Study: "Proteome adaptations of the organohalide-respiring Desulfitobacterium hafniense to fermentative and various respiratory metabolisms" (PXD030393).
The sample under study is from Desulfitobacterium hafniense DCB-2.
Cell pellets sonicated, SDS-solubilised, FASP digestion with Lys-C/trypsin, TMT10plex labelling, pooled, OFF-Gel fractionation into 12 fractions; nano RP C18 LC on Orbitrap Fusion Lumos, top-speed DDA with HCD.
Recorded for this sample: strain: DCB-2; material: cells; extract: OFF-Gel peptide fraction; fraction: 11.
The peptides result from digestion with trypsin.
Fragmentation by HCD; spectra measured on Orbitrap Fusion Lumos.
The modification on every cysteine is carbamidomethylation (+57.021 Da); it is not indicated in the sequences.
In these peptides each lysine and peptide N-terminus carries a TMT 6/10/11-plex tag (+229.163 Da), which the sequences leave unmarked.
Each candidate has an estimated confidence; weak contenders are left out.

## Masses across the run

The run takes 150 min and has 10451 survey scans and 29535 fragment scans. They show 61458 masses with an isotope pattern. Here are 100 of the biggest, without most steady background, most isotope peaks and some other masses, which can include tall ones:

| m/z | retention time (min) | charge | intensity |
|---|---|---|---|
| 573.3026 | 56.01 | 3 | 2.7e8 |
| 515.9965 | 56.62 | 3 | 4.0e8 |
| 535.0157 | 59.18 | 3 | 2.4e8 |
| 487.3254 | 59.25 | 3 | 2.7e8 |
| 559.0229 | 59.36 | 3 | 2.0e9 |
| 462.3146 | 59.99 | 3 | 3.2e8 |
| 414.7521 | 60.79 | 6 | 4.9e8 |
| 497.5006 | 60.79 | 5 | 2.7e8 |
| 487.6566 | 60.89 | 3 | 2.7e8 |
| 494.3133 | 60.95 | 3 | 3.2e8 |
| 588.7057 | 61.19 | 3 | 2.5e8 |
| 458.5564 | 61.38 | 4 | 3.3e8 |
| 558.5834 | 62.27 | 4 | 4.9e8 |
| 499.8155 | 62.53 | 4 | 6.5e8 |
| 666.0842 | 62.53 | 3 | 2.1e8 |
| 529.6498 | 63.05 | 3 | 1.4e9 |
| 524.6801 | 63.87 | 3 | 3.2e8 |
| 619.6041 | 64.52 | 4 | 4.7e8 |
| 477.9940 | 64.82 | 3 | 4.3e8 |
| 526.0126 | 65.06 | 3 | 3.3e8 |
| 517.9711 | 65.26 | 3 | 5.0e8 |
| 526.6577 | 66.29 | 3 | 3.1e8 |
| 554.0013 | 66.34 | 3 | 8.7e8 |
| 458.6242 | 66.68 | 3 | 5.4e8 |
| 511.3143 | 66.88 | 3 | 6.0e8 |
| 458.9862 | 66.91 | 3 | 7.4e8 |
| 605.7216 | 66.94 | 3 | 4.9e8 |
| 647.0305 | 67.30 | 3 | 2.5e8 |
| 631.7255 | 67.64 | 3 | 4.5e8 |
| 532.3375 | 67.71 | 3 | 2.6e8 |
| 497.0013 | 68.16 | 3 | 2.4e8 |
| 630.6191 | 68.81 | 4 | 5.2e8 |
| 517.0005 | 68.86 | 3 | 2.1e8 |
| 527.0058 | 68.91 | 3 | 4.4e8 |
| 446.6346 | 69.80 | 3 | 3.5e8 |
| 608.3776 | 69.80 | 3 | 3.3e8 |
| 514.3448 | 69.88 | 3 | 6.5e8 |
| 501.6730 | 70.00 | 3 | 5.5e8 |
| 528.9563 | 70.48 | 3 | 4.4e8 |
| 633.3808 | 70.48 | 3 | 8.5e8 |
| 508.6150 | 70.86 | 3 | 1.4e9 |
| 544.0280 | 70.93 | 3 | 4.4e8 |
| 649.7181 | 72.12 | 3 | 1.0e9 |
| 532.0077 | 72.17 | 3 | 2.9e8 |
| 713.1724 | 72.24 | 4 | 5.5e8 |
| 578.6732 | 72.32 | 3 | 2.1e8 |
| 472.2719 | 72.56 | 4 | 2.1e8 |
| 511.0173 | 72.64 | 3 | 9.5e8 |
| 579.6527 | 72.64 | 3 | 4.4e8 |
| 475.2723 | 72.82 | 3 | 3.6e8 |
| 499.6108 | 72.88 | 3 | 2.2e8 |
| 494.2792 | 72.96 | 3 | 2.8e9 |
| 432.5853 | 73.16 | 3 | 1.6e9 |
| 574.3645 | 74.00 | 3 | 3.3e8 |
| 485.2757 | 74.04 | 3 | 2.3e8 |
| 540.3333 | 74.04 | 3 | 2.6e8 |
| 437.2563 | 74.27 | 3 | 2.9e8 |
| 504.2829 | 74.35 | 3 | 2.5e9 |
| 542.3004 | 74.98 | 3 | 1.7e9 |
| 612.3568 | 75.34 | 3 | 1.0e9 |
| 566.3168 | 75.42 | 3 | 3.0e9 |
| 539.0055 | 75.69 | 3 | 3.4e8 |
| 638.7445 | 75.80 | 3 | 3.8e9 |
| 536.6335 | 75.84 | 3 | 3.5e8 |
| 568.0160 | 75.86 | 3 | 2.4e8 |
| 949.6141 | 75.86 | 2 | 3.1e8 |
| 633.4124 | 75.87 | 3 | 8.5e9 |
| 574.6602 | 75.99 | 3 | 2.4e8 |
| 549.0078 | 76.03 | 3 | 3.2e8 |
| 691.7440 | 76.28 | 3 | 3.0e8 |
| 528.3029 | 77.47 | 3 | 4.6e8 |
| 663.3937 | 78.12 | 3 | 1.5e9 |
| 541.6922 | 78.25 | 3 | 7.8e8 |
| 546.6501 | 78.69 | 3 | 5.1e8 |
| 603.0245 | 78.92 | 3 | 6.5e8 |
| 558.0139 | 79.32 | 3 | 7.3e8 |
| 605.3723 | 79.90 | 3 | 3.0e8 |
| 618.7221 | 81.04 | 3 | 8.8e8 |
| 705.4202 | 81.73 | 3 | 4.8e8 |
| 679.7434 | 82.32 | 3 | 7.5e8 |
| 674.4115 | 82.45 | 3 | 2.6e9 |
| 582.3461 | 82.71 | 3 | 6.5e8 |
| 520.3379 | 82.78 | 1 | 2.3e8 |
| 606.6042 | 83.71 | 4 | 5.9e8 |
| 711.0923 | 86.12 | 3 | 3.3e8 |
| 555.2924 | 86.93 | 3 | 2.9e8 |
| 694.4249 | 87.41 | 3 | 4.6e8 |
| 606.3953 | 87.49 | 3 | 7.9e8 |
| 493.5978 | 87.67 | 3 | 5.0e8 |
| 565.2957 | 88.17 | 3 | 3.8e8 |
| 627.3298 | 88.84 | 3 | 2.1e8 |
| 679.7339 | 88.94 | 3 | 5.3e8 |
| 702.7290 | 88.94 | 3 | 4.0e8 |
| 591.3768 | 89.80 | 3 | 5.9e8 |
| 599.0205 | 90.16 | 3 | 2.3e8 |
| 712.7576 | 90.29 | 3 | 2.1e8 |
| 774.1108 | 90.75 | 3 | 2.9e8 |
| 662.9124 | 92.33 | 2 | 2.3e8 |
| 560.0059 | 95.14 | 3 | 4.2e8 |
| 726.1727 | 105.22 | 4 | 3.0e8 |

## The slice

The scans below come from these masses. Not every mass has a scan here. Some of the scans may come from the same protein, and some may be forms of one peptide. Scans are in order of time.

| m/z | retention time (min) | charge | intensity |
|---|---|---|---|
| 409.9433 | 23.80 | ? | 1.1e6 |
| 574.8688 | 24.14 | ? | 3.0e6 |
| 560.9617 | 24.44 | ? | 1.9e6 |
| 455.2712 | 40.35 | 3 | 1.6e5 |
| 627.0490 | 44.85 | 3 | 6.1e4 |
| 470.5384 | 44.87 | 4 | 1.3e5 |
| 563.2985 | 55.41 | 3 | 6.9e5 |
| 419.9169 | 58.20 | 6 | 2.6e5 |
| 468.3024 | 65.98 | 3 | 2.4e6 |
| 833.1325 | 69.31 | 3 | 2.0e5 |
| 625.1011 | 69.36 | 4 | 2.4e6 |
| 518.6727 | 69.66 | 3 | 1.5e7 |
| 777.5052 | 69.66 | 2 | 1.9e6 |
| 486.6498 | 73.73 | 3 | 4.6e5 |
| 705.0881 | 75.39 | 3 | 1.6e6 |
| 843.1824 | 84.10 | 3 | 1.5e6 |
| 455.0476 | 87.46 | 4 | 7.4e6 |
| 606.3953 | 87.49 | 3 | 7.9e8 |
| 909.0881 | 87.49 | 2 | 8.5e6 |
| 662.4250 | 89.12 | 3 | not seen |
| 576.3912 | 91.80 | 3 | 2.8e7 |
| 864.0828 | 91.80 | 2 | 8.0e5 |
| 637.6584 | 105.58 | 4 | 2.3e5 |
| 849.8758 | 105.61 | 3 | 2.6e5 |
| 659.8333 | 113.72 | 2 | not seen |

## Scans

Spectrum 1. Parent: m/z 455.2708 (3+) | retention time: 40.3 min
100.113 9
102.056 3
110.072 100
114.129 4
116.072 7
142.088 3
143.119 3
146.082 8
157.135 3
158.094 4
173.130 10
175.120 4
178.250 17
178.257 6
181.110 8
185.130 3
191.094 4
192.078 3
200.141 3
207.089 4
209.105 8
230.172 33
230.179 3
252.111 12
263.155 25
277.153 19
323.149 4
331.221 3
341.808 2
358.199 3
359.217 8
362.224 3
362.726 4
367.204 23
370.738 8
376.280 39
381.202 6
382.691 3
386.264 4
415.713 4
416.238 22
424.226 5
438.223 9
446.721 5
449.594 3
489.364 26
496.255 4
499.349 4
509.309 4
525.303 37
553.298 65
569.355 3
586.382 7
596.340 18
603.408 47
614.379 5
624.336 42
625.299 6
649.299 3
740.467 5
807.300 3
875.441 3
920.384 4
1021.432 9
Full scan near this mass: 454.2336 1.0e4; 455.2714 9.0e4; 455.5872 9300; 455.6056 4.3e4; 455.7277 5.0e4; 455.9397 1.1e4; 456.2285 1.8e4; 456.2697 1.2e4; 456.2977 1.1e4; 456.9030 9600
Sequence: EGHAHNIK
ID confidence: almost certain, 99%
From: DNA-directed RNA polymerase subunit beta' (rpoC, Q250N9)
Peak assignments: 102.056 imm(E), 110.072 imm(H), 181.110 int. HA-CO, 209.105 int. HA, 230.172 intact tag, 252.111 int. HN, 277.153 b3++, 323.149 int. AHN, 331.221 a1, 359.217 b1, 362.224 y4-NH3++, 370.738 y4++, 376.280 y1, 381.202 b5++, 416.238 b2, 438.223 b6++, 449.594 precursor-NH3+++, 489.364 y2, 525.303 a3, 553.298 b3, 586.382 y3-NH3, 596.340 a4, 603.408 y3, 624.336 b4, 740.467 y4, 875.441 b6

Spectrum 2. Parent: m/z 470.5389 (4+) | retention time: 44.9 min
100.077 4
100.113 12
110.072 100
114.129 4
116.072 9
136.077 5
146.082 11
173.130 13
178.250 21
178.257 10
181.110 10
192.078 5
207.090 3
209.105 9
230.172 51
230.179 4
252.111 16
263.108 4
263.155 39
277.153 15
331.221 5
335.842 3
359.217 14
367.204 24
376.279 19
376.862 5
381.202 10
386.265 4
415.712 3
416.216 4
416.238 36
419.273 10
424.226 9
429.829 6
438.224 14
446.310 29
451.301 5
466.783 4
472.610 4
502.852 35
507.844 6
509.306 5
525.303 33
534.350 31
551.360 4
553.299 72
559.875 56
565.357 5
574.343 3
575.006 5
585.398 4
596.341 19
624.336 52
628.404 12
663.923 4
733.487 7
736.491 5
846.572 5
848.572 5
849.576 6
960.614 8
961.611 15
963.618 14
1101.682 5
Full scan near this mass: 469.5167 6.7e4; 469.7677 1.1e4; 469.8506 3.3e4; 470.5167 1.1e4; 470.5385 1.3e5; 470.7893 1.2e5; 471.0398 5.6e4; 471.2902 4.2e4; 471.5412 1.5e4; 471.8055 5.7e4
Relative to scan 1, the neutral mass is about 515.34 Da heavier. Shared peaks include that scan's b1, b2, b3, b3++, b4, b5++, b6++ and y1. Moved by the same mass, divided by the ion's charge: that scan's y4++ to 628.404 (y7++ here).
Sequence: EGHAHNIKSAK
ID confidence: almost certain, 98%
From: DNA-directed RNA polymerase subunit beta' (rpoC, Q250N9)
Peak assignments: 110.072 imm(H), 181.110 int. HA-CO, 209.105 int. HA, 230.172 intact tag, 252.111 int. HN, 277.153 b3++, 331.221 a1, 359.217 b1, 376.279 y1, 381.202 b5++, 416.238 b2, 419.273 y7+++, 438.224 b6++, 446.310 y4++, 502.852 y5++, 525.303 a3, 534.350 y3, 551.360 y6-NH3++, 553.299 b3, 559.875 y6++, 585.398 int. NIK, 596.341 a4, 624.336 b4, 628.404 y7++, 663.923 y8++

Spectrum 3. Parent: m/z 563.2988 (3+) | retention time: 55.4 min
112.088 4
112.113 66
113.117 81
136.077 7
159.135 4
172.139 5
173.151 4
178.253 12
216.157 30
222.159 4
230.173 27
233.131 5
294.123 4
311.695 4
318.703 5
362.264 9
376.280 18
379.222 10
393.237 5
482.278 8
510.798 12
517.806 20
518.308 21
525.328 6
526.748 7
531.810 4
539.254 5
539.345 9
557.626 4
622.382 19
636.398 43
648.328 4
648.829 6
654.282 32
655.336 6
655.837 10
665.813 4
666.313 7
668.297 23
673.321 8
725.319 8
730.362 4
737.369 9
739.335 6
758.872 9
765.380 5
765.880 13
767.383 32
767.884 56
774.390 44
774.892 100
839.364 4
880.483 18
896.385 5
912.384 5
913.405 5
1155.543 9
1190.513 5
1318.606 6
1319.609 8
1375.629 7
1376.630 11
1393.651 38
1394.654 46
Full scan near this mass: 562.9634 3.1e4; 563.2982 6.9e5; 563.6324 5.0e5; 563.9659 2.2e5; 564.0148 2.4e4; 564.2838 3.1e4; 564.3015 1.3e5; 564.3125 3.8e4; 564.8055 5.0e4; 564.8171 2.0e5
Sequence: YCDGNGRPYK
ID confidence: more likely than not, 75%
Peak assignments: 112.088 imm(R-NH3), 136.077 imm(Y), 230.173 intact tag, 318.703 y3++, 376.280 y1, 393.237 b1, 510.798 y7++, 526.748 b7++, 539.345 y2, 557.626 precursor-NH3+++, 636.398 y3, 648.328 y9++, 648.829 y9++ isotope, 668.297 b3, 725.319 b4, 839.364 b5, 896.385 b6

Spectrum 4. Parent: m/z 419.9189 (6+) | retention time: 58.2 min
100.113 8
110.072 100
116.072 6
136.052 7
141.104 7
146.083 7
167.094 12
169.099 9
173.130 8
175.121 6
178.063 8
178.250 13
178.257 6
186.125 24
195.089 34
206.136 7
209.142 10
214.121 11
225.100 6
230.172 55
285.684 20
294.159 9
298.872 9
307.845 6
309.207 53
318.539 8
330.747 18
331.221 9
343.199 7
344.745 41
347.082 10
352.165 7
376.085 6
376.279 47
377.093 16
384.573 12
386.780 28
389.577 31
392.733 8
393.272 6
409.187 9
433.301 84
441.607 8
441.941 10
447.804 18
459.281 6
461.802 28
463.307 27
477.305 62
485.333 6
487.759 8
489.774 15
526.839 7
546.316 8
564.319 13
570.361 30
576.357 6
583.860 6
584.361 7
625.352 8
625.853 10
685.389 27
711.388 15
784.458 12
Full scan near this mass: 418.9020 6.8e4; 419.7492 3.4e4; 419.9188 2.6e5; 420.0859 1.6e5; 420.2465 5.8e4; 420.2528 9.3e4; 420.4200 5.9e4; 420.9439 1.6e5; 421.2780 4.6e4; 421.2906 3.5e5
Sequence: none found

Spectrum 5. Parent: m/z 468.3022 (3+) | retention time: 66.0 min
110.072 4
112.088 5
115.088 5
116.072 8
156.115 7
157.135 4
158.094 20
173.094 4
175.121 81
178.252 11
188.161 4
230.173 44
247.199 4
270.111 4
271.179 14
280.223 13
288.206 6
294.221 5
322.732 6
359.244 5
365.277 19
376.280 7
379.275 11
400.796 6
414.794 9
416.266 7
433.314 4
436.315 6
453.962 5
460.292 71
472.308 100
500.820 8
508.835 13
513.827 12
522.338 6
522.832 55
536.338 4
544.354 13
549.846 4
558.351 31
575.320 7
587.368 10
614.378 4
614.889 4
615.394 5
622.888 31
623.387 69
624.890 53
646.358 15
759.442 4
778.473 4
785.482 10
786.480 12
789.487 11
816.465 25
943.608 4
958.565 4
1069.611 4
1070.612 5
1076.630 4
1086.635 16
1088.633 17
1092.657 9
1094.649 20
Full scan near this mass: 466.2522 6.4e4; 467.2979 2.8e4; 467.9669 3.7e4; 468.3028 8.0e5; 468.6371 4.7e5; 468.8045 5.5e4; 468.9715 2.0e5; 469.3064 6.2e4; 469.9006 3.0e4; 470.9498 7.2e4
Sequence: KGLADTALR
ID confidence: almost certain, 99%
From: DNA-directed RNA polymerase subunit beta' (rpoC, Q250N9)
Peak assignments: 112.088 imm(R-NH3), 158.094 y1-NH3, 173.094 int. TA, 175.121 y1, 230.173 intact tag, 271.179 y2-NH3, 288.206 y2, 294.221 b1++, 322.732 b2++, 359.244 y3, 379.275 b3++, 414.794 b4++, 460.292 y4, 472.308 b5++, 513.827 b6-H2O++, 522.832 b6++, 558.351 b7++, 575.320 y5, 614.889 b8++, 615.394 b8++ isotope, 646.358 y6, 759.442 y7, 816.465 y8, 943.608 b5

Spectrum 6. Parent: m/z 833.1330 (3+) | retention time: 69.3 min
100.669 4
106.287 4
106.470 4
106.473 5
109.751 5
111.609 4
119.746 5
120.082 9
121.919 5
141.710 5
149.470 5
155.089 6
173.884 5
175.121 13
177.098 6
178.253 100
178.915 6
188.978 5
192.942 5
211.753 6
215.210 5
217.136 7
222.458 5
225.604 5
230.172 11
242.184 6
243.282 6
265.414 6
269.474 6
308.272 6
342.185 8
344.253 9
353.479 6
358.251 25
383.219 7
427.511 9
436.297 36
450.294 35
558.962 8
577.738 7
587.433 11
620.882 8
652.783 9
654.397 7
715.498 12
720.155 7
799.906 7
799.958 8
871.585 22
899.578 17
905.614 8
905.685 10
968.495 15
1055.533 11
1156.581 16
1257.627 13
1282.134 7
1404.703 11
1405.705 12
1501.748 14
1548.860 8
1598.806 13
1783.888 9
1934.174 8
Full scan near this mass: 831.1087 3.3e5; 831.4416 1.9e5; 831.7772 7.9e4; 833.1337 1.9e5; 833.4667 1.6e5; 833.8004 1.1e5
Sequence: KQPSPPFTTSSLQQEAHR
ID confidence: almost certain, 99%
From: DNA topoisomerase 1 (topA, B8FRH3)
Peak assignments: 120.082 imm(F), 175.121 y1, 230.172 intact tag, 342.185 int. PPF, 358.251 b2++, 383.219 y3, 450.294 b4++, 587.433 b1, 620.882 b7++, 715.498 b2, 799.906 y14++, 799.958 b11-H2O++, 871.585 a4, 899.578 b4, 968.495 y8, 1055.533 y9, 1156.581 y10, 1257.627 y11, 1404.703 y12, 1405.705 y12 isotope, 1501.748 y13, 1598.806 y14

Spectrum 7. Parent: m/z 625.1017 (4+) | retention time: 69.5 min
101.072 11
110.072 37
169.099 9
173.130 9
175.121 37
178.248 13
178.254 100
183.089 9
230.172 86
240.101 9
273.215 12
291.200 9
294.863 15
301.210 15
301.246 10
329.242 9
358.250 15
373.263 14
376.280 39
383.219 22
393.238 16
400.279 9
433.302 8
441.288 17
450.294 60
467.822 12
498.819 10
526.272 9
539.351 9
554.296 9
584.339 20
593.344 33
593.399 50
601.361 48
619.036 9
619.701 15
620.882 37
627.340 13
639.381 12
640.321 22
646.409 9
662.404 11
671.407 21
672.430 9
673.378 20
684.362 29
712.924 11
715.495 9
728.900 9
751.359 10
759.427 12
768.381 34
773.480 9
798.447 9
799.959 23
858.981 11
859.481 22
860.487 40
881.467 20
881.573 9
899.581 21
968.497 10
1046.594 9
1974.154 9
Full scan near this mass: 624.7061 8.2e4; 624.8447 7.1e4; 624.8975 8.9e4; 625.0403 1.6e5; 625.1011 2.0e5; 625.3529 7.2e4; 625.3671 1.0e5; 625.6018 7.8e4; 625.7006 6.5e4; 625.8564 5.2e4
Same neutral mass as scan 6, in a different charge state and at about the same time. Shared peaks include that scan's b2, b2++, b4, b4++, b7++, y1, y3 and y8.
Sequence: KQPSPPFTTSSLQQEAHR
ID confidence: almost certain, 99%
From: DNA topoisomerase 1 (topA, B8FRH3)
Peak assignments: 101.072 imm(Q), 110.072 imm(H), 175.121 y1, 230.172 intact tag, 358.250 b2++, 383.219 y3, 441.288 b4-H2O++, 450.294 b4++, 498.819 b5++, 526.272 int. PSPPF, 620.882 b7++, 640.321 y5, 662.404 b8-H2O++, 671.407 b8++, 712.924 b9-H2O++, 715.495 b2, 751.359 y6-NH3, 768.381 y6, 799.959 b11-H2O++, 881.467 y7, 881.573 b4-H2O, 899.581 b4, 968.497 y8

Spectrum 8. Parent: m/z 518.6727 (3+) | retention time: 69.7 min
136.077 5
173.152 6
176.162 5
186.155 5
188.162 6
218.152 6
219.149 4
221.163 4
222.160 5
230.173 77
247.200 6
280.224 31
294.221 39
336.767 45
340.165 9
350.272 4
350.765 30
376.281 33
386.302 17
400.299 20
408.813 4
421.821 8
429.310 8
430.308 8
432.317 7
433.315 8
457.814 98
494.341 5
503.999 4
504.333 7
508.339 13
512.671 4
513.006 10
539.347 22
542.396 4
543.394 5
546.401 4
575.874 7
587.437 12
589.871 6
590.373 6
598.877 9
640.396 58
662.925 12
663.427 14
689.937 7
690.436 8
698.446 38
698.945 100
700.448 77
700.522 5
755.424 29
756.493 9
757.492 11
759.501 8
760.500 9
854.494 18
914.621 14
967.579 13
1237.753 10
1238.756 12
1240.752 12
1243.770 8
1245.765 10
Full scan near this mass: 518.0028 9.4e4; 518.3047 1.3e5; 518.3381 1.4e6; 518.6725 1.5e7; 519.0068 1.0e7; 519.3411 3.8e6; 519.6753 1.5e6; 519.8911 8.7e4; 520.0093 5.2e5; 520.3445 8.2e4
Sequence: KIVDTYK
ID confidence: almost certain, 99%
From: site-specific DNA-methyltransferase (adenine-specific) (Dhaf_3954, B8FSH9)
Peak assignments: 136.077 imm(Y), 230.173 intact tag, 294.221 b1++, 350.765 b2++, 376.281 y1, 400.299 b3++, 457.814 b4++, 508.339 b5++, 512.671 precursor-H2O+++, 539.347 y2, 587.437 b1, 589.871 b6++, 590.373 b6++ isotope, 640.396 y3, 700.522 b2, 755.424 y4, 854.494 y5, 914.621 b4, 967.579 y6

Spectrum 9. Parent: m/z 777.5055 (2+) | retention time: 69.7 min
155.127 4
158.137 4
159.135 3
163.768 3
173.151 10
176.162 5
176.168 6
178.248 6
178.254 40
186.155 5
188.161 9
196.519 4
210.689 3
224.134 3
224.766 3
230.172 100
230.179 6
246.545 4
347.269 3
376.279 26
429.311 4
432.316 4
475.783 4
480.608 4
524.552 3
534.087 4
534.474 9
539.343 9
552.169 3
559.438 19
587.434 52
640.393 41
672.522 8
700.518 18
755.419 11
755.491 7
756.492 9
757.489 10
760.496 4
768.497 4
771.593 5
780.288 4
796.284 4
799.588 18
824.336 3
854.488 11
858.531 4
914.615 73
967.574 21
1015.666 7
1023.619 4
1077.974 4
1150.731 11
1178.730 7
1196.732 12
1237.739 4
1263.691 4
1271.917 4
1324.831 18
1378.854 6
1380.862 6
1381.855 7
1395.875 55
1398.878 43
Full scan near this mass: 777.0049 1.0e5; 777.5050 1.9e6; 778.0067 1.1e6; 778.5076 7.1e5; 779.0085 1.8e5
The same neutral mass as scan 8, in a different charge state and at about the same time. Recurring here: scan 8's b2, b4, y1, y2, y3, y4, y5 and y6.
Sequence: KIVDTYK
ID confidence: almost certain, 98%
From: site-specific DNA-methyltransferase (adenine-specific) (Dhaf_3954, B8FSH9)
Peak assignments: 230.172 intact tag, 376.279 y1, 475.783 y6-NH3++, 539.343 y2, 559.438 a1, 587.434 b1, 640.393 y3, 672.522 a2, 700.518 b2, 755.419 y4, 768.497 precursor-H2O++, 771.593 a3, 799.588 b3, 854.488 y5, 914.615 b4, 967.574 y6, 1015.666 b5, 1150.731 a6, 1178.730 b6

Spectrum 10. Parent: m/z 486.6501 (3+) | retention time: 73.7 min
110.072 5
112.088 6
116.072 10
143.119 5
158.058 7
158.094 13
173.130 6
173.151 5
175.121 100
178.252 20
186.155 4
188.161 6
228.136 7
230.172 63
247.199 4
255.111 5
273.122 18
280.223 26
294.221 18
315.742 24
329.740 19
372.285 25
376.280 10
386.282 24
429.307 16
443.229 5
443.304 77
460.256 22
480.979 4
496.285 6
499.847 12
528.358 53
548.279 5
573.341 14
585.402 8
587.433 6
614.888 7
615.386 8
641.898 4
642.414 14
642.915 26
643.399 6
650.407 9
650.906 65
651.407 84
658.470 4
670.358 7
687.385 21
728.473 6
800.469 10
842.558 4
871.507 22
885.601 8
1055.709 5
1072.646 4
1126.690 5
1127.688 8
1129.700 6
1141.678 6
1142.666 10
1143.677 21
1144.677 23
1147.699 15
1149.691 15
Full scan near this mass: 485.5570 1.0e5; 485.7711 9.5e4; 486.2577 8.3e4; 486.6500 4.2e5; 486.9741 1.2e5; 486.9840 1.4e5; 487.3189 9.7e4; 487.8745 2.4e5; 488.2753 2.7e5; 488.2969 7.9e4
Sequence: KALNIGIDR
ID confidence: almost certain, 99%
From: Extracellular solute-binding protein family 5 (Dhaf_1271, B8G1B3)
Peak assignments: 112.088 imm(R-NH3), 158.094 y1-NH3, 175.121 y1, 228.136 int. LN, 230.172 intact tag, 273.122 y2-NH3, 294.221 b1++, 329.740 b2++, 386.282 b3++, 443.229 y4-NH3, 443.304 b4++, 460.256 y4, 480.979 precursor-NH3+++, 499.847 b5++, 528.358 b6++, 573.341 y5, 587.433 b1, 642.414 b8++, 658.470 b2, 670.358 y6-NH3, 687.385 y6, 800.469 y7, 871.507 y8, 885.601 b4, 1055.709 b6

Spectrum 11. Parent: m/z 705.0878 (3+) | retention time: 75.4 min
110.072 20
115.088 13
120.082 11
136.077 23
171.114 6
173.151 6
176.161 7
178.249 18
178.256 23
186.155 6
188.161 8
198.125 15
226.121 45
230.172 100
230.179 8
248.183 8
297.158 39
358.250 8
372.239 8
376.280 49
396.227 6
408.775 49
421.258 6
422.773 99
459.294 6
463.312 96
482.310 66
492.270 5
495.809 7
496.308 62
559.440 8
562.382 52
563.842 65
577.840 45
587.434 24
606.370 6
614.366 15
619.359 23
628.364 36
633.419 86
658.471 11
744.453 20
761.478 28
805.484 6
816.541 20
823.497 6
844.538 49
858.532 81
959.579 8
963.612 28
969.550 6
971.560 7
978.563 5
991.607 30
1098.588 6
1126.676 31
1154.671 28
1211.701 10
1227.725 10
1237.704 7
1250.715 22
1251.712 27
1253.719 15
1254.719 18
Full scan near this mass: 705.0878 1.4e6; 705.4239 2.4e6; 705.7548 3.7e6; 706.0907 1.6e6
Sequence: KAGEFYTPQAVSK
ID confidence: almost certain, 99%
From: site-specific DNA-methyltransferase (adenine-specific) (Dhaf_3954, B8FSH9)
Peak assignments: 120.082 imm(F), 136.077 imm(Y), 171.114 int. AV, 198.125 int. PQ-CO, 226.121 int. PQ, 230.172 intact tag, 297.158 int. PQA, 358.250 b3++, 372.239 y5-H2O++, 376.280 y1, 396.227 int. PQAV, 421.258 y6-NH3++, 422.773 b4++, 463.312 y2, 496.308 b5++, 559.440 a1, 562.382 y3, 577.840 b6++, 587.434 b1, 619.359 b7-H2O++, 628.364 b7++, 633.419 y4, 658.471 b2, 744.453 y5-NH3, 761.478 y5, 816.541 a4, 844.538 b4, 858.532 y6, 959.579 y7, 963.612 a5, 991.607 b5, 1126.676 a6, 1154.671 b6, 1237.704 b7-H2O, 1251.712 y9-H2O

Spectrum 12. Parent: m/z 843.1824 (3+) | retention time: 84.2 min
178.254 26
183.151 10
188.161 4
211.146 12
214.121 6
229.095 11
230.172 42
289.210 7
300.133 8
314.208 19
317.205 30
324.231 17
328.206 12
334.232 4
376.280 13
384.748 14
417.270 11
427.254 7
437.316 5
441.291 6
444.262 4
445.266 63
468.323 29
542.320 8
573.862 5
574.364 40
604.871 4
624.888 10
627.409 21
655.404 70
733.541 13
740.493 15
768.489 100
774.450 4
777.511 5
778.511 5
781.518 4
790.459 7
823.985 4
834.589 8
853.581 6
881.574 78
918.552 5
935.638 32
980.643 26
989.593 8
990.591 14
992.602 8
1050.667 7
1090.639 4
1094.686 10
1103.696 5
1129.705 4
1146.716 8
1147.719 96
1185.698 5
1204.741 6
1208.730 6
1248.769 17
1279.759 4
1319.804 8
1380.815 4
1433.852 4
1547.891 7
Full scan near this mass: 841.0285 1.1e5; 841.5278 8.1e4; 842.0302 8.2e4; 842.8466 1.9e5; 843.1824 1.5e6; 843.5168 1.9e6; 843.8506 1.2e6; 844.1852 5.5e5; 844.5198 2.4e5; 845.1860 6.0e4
Sequence: SQPILLVNNATPDTTKK
ID confidence: almost certain, 99%
From: Ig domain protein group 2 domain protein (Dhaf_4728, B8FYX1)
Peak assignments: 183.151 int. PI-CO, 211.146 int. PI, 214.121 int. VN, 229.095 int. NN, 230.172 intact tag, 289.210 a1, 300.133 int. NNA, 317.205 b1, 324.231 int. PIL, 376.280 y1, 417.270 a2, 427.254 b2-H2O, 437.316 int. PILL, 445.266 b2, 468.323 y4++, 542.320 b3, 574.364 y6++, 624.888 y7++, 627.409 a4, 655.404 b4, 733.541 y2, 740.493 a5, 768.489 b5, 774.450 y10++, 823.985 y11++, 834.589 y3, 853.581 a6, 881.574 b6, 935.638 y4, 980.643 b7, 1050.667 y5, 1094.686 b8, 1129.705 y6-H2O, 1147.719 y6, 1208.730 b9, 1248.769 y7, 1279.759 b10, 1319.804 y8, 1380.815 b11, 1433.852 y9, 1547.891 y10

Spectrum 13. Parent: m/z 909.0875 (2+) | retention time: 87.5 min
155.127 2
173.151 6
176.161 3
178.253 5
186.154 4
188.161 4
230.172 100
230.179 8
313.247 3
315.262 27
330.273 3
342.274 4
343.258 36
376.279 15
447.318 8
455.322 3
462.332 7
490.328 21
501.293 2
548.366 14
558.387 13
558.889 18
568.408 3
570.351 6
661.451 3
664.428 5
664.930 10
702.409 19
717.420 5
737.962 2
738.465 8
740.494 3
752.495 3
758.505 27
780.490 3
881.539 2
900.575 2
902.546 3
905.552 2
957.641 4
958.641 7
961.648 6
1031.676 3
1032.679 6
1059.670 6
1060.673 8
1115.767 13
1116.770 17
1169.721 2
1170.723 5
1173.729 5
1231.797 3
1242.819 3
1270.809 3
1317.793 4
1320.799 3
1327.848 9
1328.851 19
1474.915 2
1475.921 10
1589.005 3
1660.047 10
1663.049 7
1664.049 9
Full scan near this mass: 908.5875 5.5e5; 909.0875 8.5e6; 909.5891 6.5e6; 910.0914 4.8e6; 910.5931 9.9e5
Sequence: IFPDKPITAK
ID confidence: almost certain, 99%
From: Large ribosomal subunit protein uL16 (rplP, B8G1X3)
Peak assignments: 230.172 intact tag, 315.262 a1, 343.258 b1, 376.279 y1, 447.318 y2, 455.322 int. KP, 462.332 a2, 490.328 b2, 548.366 y3, 558.387 y6++, 568.408 int. KPI, 570.351 b6-NH3++, 661.451 y4, 664.428 y8++, 702.409 b4, 717.420 int. FPDK, 737.962 y9++, 740.494 y5-H2O, 758.505 y5, 780.490 int. PDKPI, 881.539 int. PDKPIT, 900.575 precursor-NH3++, 1031.676 a5, 1059.670 b5, 1115.767 y6, 1116.770 y6 isotope, 1327.848 y8, 1474.915 y9

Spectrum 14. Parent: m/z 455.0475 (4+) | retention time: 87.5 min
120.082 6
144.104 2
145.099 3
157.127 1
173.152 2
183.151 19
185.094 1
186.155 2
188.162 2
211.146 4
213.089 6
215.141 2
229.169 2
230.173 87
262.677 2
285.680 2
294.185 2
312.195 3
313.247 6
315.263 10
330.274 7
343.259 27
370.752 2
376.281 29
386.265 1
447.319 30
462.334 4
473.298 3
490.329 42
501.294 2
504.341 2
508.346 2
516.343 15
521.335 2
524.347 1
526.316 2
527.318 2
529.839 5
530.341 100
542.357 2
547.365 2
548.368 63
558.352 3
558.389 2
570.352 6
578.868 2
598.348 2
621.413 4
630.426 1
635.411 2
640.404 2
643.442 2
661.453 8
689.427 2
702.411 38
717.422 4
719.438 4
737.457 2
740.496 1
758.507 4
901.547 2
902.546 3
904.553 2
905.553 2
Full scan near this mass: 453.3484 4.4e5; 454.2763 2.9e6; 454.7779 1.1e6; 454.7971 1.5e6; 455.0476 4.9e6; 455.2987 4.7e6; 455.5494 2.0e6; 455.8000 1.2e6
Same neutral mass as scan 13, at another charge and at about the same time. Recurring here: scan 13's b2, b4, y1, y2, y3, y4, y5 and y6++.
Sequence: IFPDKPITAK
ID confidence: almost certain, 99%
From: Large ribosomal subunit protein uL16 (rplP, B8G1X3)
Peak assignments: 120.082 imm(F), 183.151 int. PI-CO, 185.094 int. PD-CO, 211.146 int. PI, 213.089 int. PD, 215.141 int. IT, 230.173 intact tag, 294.185 int. PIT-H2O, 312.195 int. PIT, 315.263 a1, 343.259 b1, 370.752 y5-H2O++, 376.281 y1, 447.319 y2, 462.334 a2, 473.298 int. DK, 490.329 b2, 521.335 b5-H2O++, 530.341 b5++, 548.368 y3, 558.389 y6++, 570.352 b6-NH3++, 578.868 b6++, 635.411 b7++, 643.442 y4-H2O, 661.453 y4, 702.411 b4, 717.422 int. FPDK, 740.496 y5-H2O, 758.507 y5

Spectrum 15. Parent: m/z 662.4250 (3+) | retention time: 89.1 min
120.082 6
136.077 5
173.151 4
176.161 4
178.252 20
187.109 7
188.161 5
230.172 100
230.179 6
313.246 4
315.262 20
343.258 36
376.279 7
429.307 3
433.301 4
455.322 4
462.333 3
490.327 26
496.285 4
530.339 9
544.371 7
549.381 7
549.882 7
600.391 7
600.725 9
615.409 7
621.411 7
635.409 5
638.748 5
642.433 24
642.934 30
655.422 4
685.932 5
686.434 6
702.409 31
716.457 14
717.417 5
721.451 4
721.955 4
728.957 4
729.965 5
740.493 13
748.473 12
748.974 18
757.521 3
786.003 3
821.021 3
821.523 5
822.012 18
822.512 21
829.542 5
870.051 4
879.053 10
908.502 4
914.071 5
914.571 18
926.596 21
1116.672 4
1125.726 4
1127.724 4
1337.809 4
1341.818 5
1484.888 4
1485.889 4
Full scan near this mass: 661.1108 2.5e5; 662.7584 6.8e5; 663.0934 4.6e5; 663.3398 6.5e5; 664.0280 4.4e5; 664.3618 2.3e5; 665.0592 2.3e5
Relative to scan 14, this peptide measures about 168.09 Da heavier. The peaks in common include that scan's b1, b2, b4, b5++ and b7++. Shifted by that mass: that scan's y1 to 544.371 (y3 here), y2 to 615.409 (y4 here), y3 to 716.457 (y5 here), y4 to 829.542 (y6 here), y5 to 926.596 (y7 here).
Sequence: IFPDKPITAKPA
ID confidence: almost certain, 99%
From: Large ribosomal subunit protein uL16 (rplP, B8G1X3)
Peak assignments: 120.082 imm(F), 187.109 y2, 230.172 intact tag, 315.262 a1, 343.258 b1, 462.333 a2, 490.327 b2, 530.339 b5++, 544.371 y3, 615.409 y4, 635.409 b7++, 642.433 y8++, 642.934 y8++ isotope, 685.932 b8++, 686.434 b8++ isotope, 702.409 b4, 716.457 y5, 717.417 int. FPDK, 721.451 b9++, 721.955 b9++ isotope, 740.493 int. PITAK, 748.473 y10++, 748.974 y10++ isotope, 822.012 y11++, 822.512 y11++ isotope, 829.542 y6, 926.596 y7

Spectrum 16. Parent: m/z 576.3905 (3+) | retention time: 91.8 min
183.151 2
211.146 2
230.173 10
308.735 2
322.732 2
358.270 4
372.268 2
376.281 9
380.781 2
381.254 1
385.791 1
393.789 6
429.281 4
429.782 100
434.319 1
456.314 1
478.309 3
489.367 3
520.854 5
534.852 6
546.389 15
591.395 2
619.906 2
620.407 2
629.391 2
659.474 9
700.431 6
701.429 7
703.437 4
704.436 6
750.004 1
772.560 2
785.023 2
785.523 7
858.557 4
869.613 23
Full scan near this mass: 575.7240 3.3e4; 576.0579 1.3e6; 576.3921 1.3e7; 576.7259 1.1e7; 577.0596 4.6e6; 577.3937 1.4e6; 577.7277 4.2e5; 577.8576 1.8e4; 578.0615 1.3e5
Sequence: GKVDPLLGLK
ID confidence: almost certain, 99%
From: DNA-directed RNA polymerase subunit beta' (rpoC, Q250N9)
Peak assignments: 183.151 int. PL-CO, 211.146 int. PL, 230.173 intact tag, 322.732 b2++, 358.270 y1-H2O, 372.268 b3++, 376.281 y1, 381.254 int. PLLG, 429.782 b4++, 478.309 b5++, 489.367 y2, 534.852 b6++, 546.389 y3, 591.395 b7++, 619.906 b8++, 620.407 b8++ isotope, 659.474 y4, 772.560 y5, 858.557 b4, 869.613 y6

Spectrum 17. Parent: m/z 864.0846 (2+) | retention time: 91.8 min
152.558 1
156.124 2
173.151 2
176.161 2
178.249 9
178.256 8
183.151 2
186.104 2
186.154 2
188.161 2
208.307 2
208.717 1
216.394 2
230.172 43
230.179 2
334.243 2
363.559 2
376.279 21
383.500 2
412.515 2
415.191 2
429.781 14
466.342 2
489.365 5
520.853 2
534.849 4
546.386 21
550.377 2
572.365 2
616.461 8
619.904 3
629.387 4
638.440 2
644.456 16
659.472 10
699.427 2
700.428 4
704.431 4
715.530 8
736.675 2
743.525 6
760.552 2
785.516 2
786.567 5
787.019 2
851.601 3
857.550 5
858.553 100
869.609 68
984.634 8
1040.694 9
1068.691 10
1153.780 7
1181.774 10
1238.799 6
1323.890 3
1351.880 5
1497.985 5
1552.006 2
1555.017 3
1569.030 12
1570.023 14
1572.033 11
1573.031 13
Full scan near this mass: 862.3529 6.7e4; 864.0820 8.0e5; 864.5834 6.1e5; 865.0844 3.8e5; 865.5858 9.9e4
Same neutral mass as scan 16, in a different charge state and at about the same time. Shared peaks include scan 16's b4, b6++, b8++, y1, y2, y3, y4 and y6.
Sequence: GKVDPLLGLK
ID confidence: almost certain, 99%
From: DNA-directed RNA polymerase subunit beta' (rpoC, Q250N9)
Peak assignments: 230.172 intact tag, 376.279 y1, 489.365 y2, 534.849 b6++, 546.386 y3, 572.365 int. KVD, 616.461 a2, 619.904 b8++, 644.456 b2, 659.472 y4, 715.530 a3, 743.525 b3, 858.553 b4, 869.609 y6, 984.634 y7, 1040.694 a6, 1068.691 b6, 1153.780 a7, 1181.774 b7, 1238.799 b8, 1323.890 a9, 1351.880 b9

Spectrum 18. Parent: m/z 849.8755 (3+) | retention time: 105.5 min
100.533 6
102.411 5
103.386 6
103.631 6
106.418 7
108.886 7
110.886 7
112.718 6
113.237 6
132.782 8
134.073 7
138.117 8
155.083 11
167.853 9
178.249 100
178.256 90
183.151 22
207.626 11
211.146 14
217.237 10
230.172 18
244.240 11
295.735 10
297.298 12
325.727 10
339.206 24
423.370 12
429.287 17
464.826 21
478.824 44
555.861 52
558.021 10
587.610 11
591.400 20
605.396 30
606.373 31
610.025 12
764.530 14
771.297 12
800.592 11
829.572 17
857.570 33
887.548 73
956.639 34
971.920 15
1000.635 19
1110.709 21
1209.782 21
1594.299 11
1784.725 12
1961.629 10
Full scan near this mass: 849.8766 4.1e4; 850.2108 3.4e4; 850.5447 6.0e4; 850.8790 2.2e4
Sequence: KGVNVPGVPIQLPAITEK
ID confidence: highly likely, 90%
From: Pyruvate kinase (Dhaf_2755, B8FWG8)
Peak assignments: 230.172 intact tag, 339.206 int. PIQ, 429.287 b4++, 478.824 b5++, 555.861 b7++, 605.396 b8++, 606.373 y3, 829.572 a4, 857.570 b4, 887.548 y6, 956.639 b5, 1000.635 y7, 1110.709 b7, 1209.782 b8

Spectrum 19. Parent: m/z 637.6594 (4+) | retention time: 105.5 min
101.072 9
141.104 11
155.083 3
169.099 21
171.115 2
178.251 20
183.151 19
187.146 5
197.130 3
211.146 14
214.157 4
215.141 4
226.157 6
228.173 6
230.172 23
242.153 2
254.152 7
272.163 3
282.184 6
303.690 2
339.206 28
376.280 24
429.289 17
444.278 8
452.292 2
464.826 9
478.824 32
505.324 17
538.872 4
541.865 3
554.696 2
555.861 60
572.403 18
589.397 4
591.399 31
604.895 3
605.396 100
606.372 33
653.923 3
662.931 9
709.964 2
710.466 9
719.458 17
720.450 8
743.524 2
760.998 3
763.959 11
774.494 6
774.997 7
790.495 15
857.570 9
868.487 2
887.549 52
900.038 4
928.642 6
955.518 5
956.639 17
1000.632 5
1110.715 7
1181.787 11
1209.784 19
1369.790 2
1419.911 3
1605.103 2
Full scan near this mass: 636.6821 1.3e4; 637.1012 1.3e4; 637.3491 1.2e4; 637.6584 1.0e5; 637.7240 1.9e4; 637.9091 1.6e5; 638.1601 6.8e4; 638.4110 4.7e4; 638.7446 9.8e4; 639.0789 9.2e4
The same neutral mass as scan 18, in a different charge state and at about the same time. Shared peaks include that scan's b5++, b7, b7++, b8, b8++, y3, y6 and y7.
Sequence: KGVNVPGVPIQLPAITEK
ID confidence: almost certain, 99%
From: Pyruvate kinase (Dhaf_2755, B8FWG8)
Peak assignments: 101.072 imm(Q), 141.104 int. PA-CO, 155.083 int. PG, 169.099 int. PA, 183.151 int. PI-CO, 187.146 int. IT-CO, 197.130 int. VP, 211.146 int. PI, 214.157 int. IQ-CO, 215.141 int. IT, 230.172 intact tag, 242.153 int. IQ, 254.152 int. VPG, 282.184 int. LPA, 303.690 y3++, 339.206 int. PIQ, 376.280 y1, 429.289 b4++, 444.278 y6++, 452.292 int. PIQL, 478.824 b5++, 505.324 y2, 555.861 b7++, 605.396 b8++, 606.372 y3, 653.923 b9++, 710.466 b10++, 719.458 y4, 743.524 b3, 774.494 b11++, 774.997 b11++ isotope, 790.495 y5, 857.570 b4, 887.549 y6, 928.642 a5, 956.639 b5, 1000.632 y7, 1110.715 b7, 1181.787 a8, 1209.784 b8, 1419.911 b10

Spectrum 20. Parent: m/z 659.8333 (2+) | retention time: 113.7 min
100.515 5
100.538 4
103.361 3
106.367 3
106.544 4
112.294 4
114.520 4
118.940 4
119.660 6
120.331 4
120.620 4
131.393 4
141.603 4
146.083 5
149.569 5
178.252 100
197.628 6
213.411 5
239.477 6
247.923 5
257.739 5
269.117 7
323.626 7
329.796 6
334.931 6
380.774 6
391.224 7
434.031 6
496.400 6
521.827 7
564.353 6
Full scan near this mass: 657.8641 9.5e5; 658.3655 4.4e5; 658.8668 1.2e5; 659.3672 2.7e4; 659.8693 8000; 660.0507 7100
Sequence: unassigned

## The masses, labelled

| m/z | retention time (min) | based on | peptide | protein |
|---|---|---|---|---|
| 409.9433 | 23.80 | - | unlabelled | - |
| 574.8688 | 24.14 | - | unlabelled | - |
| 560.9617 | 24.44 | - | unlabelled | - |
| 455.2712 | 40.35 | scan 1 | EGHAHNIK | rpoC |
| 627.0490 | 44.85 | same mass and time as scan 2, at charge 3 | EGHAHNIKSAK | rpoC |
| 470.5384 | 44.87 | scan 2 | EGHAHNIKSAK | rpoC |
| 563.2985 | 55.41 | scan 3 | YCDGNGRPYK (uncertain) | - |
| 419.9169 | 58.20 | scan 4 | unlabelled | - |
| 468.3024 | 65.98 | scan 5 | KGLADTALR | rpoC |
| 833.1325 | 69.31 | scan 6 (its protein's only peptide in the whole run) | KQPSPPFTTSSLQQEAHR | topA (rests on one peptide) |
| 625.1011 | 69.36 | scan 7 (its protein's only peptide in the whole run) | KQPSPPFTTSSLQQEAHR | topA (rests on one peptide) |
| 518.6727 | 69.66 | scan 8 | KIVDTYK | site-specific DNA-methyltransferase (adenine-specific) (B8FSH9) |
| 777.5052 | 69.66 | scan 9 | KIVDTYK | site-specific DNA-methyltransferase (adenine-specific) (B8FSH9) |
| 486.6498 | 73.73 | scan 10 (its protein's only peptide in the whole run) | KALNIGIDR | Extracellular solute-binding protein family 5 (B8G1B3) (rests on one peptide) |
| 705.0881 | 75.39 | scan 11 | KAGEFYTPQAVSK | site-specific DNA-methyltransferase (adenine-specific) (B8FSH9) |
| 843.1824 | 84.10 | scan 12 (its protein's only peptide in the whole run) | SQPILLVNNATPDTTKK | Ig domain protein group 2 domain protein (B8FYX1) (rests on one peptide) |
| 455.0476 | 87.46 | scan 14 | IFPDKPITAK | rplP |
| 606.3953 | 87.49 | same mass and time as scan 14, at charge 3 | IFPDKPITAK | rplP |
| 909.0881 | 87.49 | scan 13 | IFPDKPITAK | rplP |
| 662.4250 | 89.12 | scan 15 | IFPDKPITAKPA | rplP |
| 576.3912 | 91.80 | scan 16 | GKVDPLLGLK | rpoC |
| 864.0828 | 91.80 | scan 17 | GKVDPLLGLK | rpoC |
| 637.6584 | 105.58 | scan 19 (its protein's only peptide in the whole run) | KGVNVPGVPIQLPAITEK | Pyruvate kinase (B8FWG8) (rests on one peptide) |
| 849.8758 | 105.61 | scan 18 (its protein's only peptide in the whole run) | KGVNVPGVPIQLPAITEK | Pyruvate kinase (B8FWG8) (rests on one peptide) |
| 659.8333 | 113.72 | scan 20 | unlabelled | - |

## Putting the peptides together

- Scans 1, 2, 5, 16 and 17: 4 peptides of DNA-directed RNA polymerase subunit beta' (rpoC, Q250N9). These scans cover residues 383-393, 747-755 and 1113-1122 of its 1161 residues.
- Scans 8, 9 and 11: 2 peptides of site-specific DNA-methyltransferase (adenine-specific) (Dhaf_3954, B8FSH9). These scans cover residues 189-201 and 432-438 of its 525 residues.
- Scans 13, 14 and 15: 2 peptides of Large ribosomal subunit protein uL16 (rplP, B8G1X3). These scans cover residues 68-79 of its 145 residues.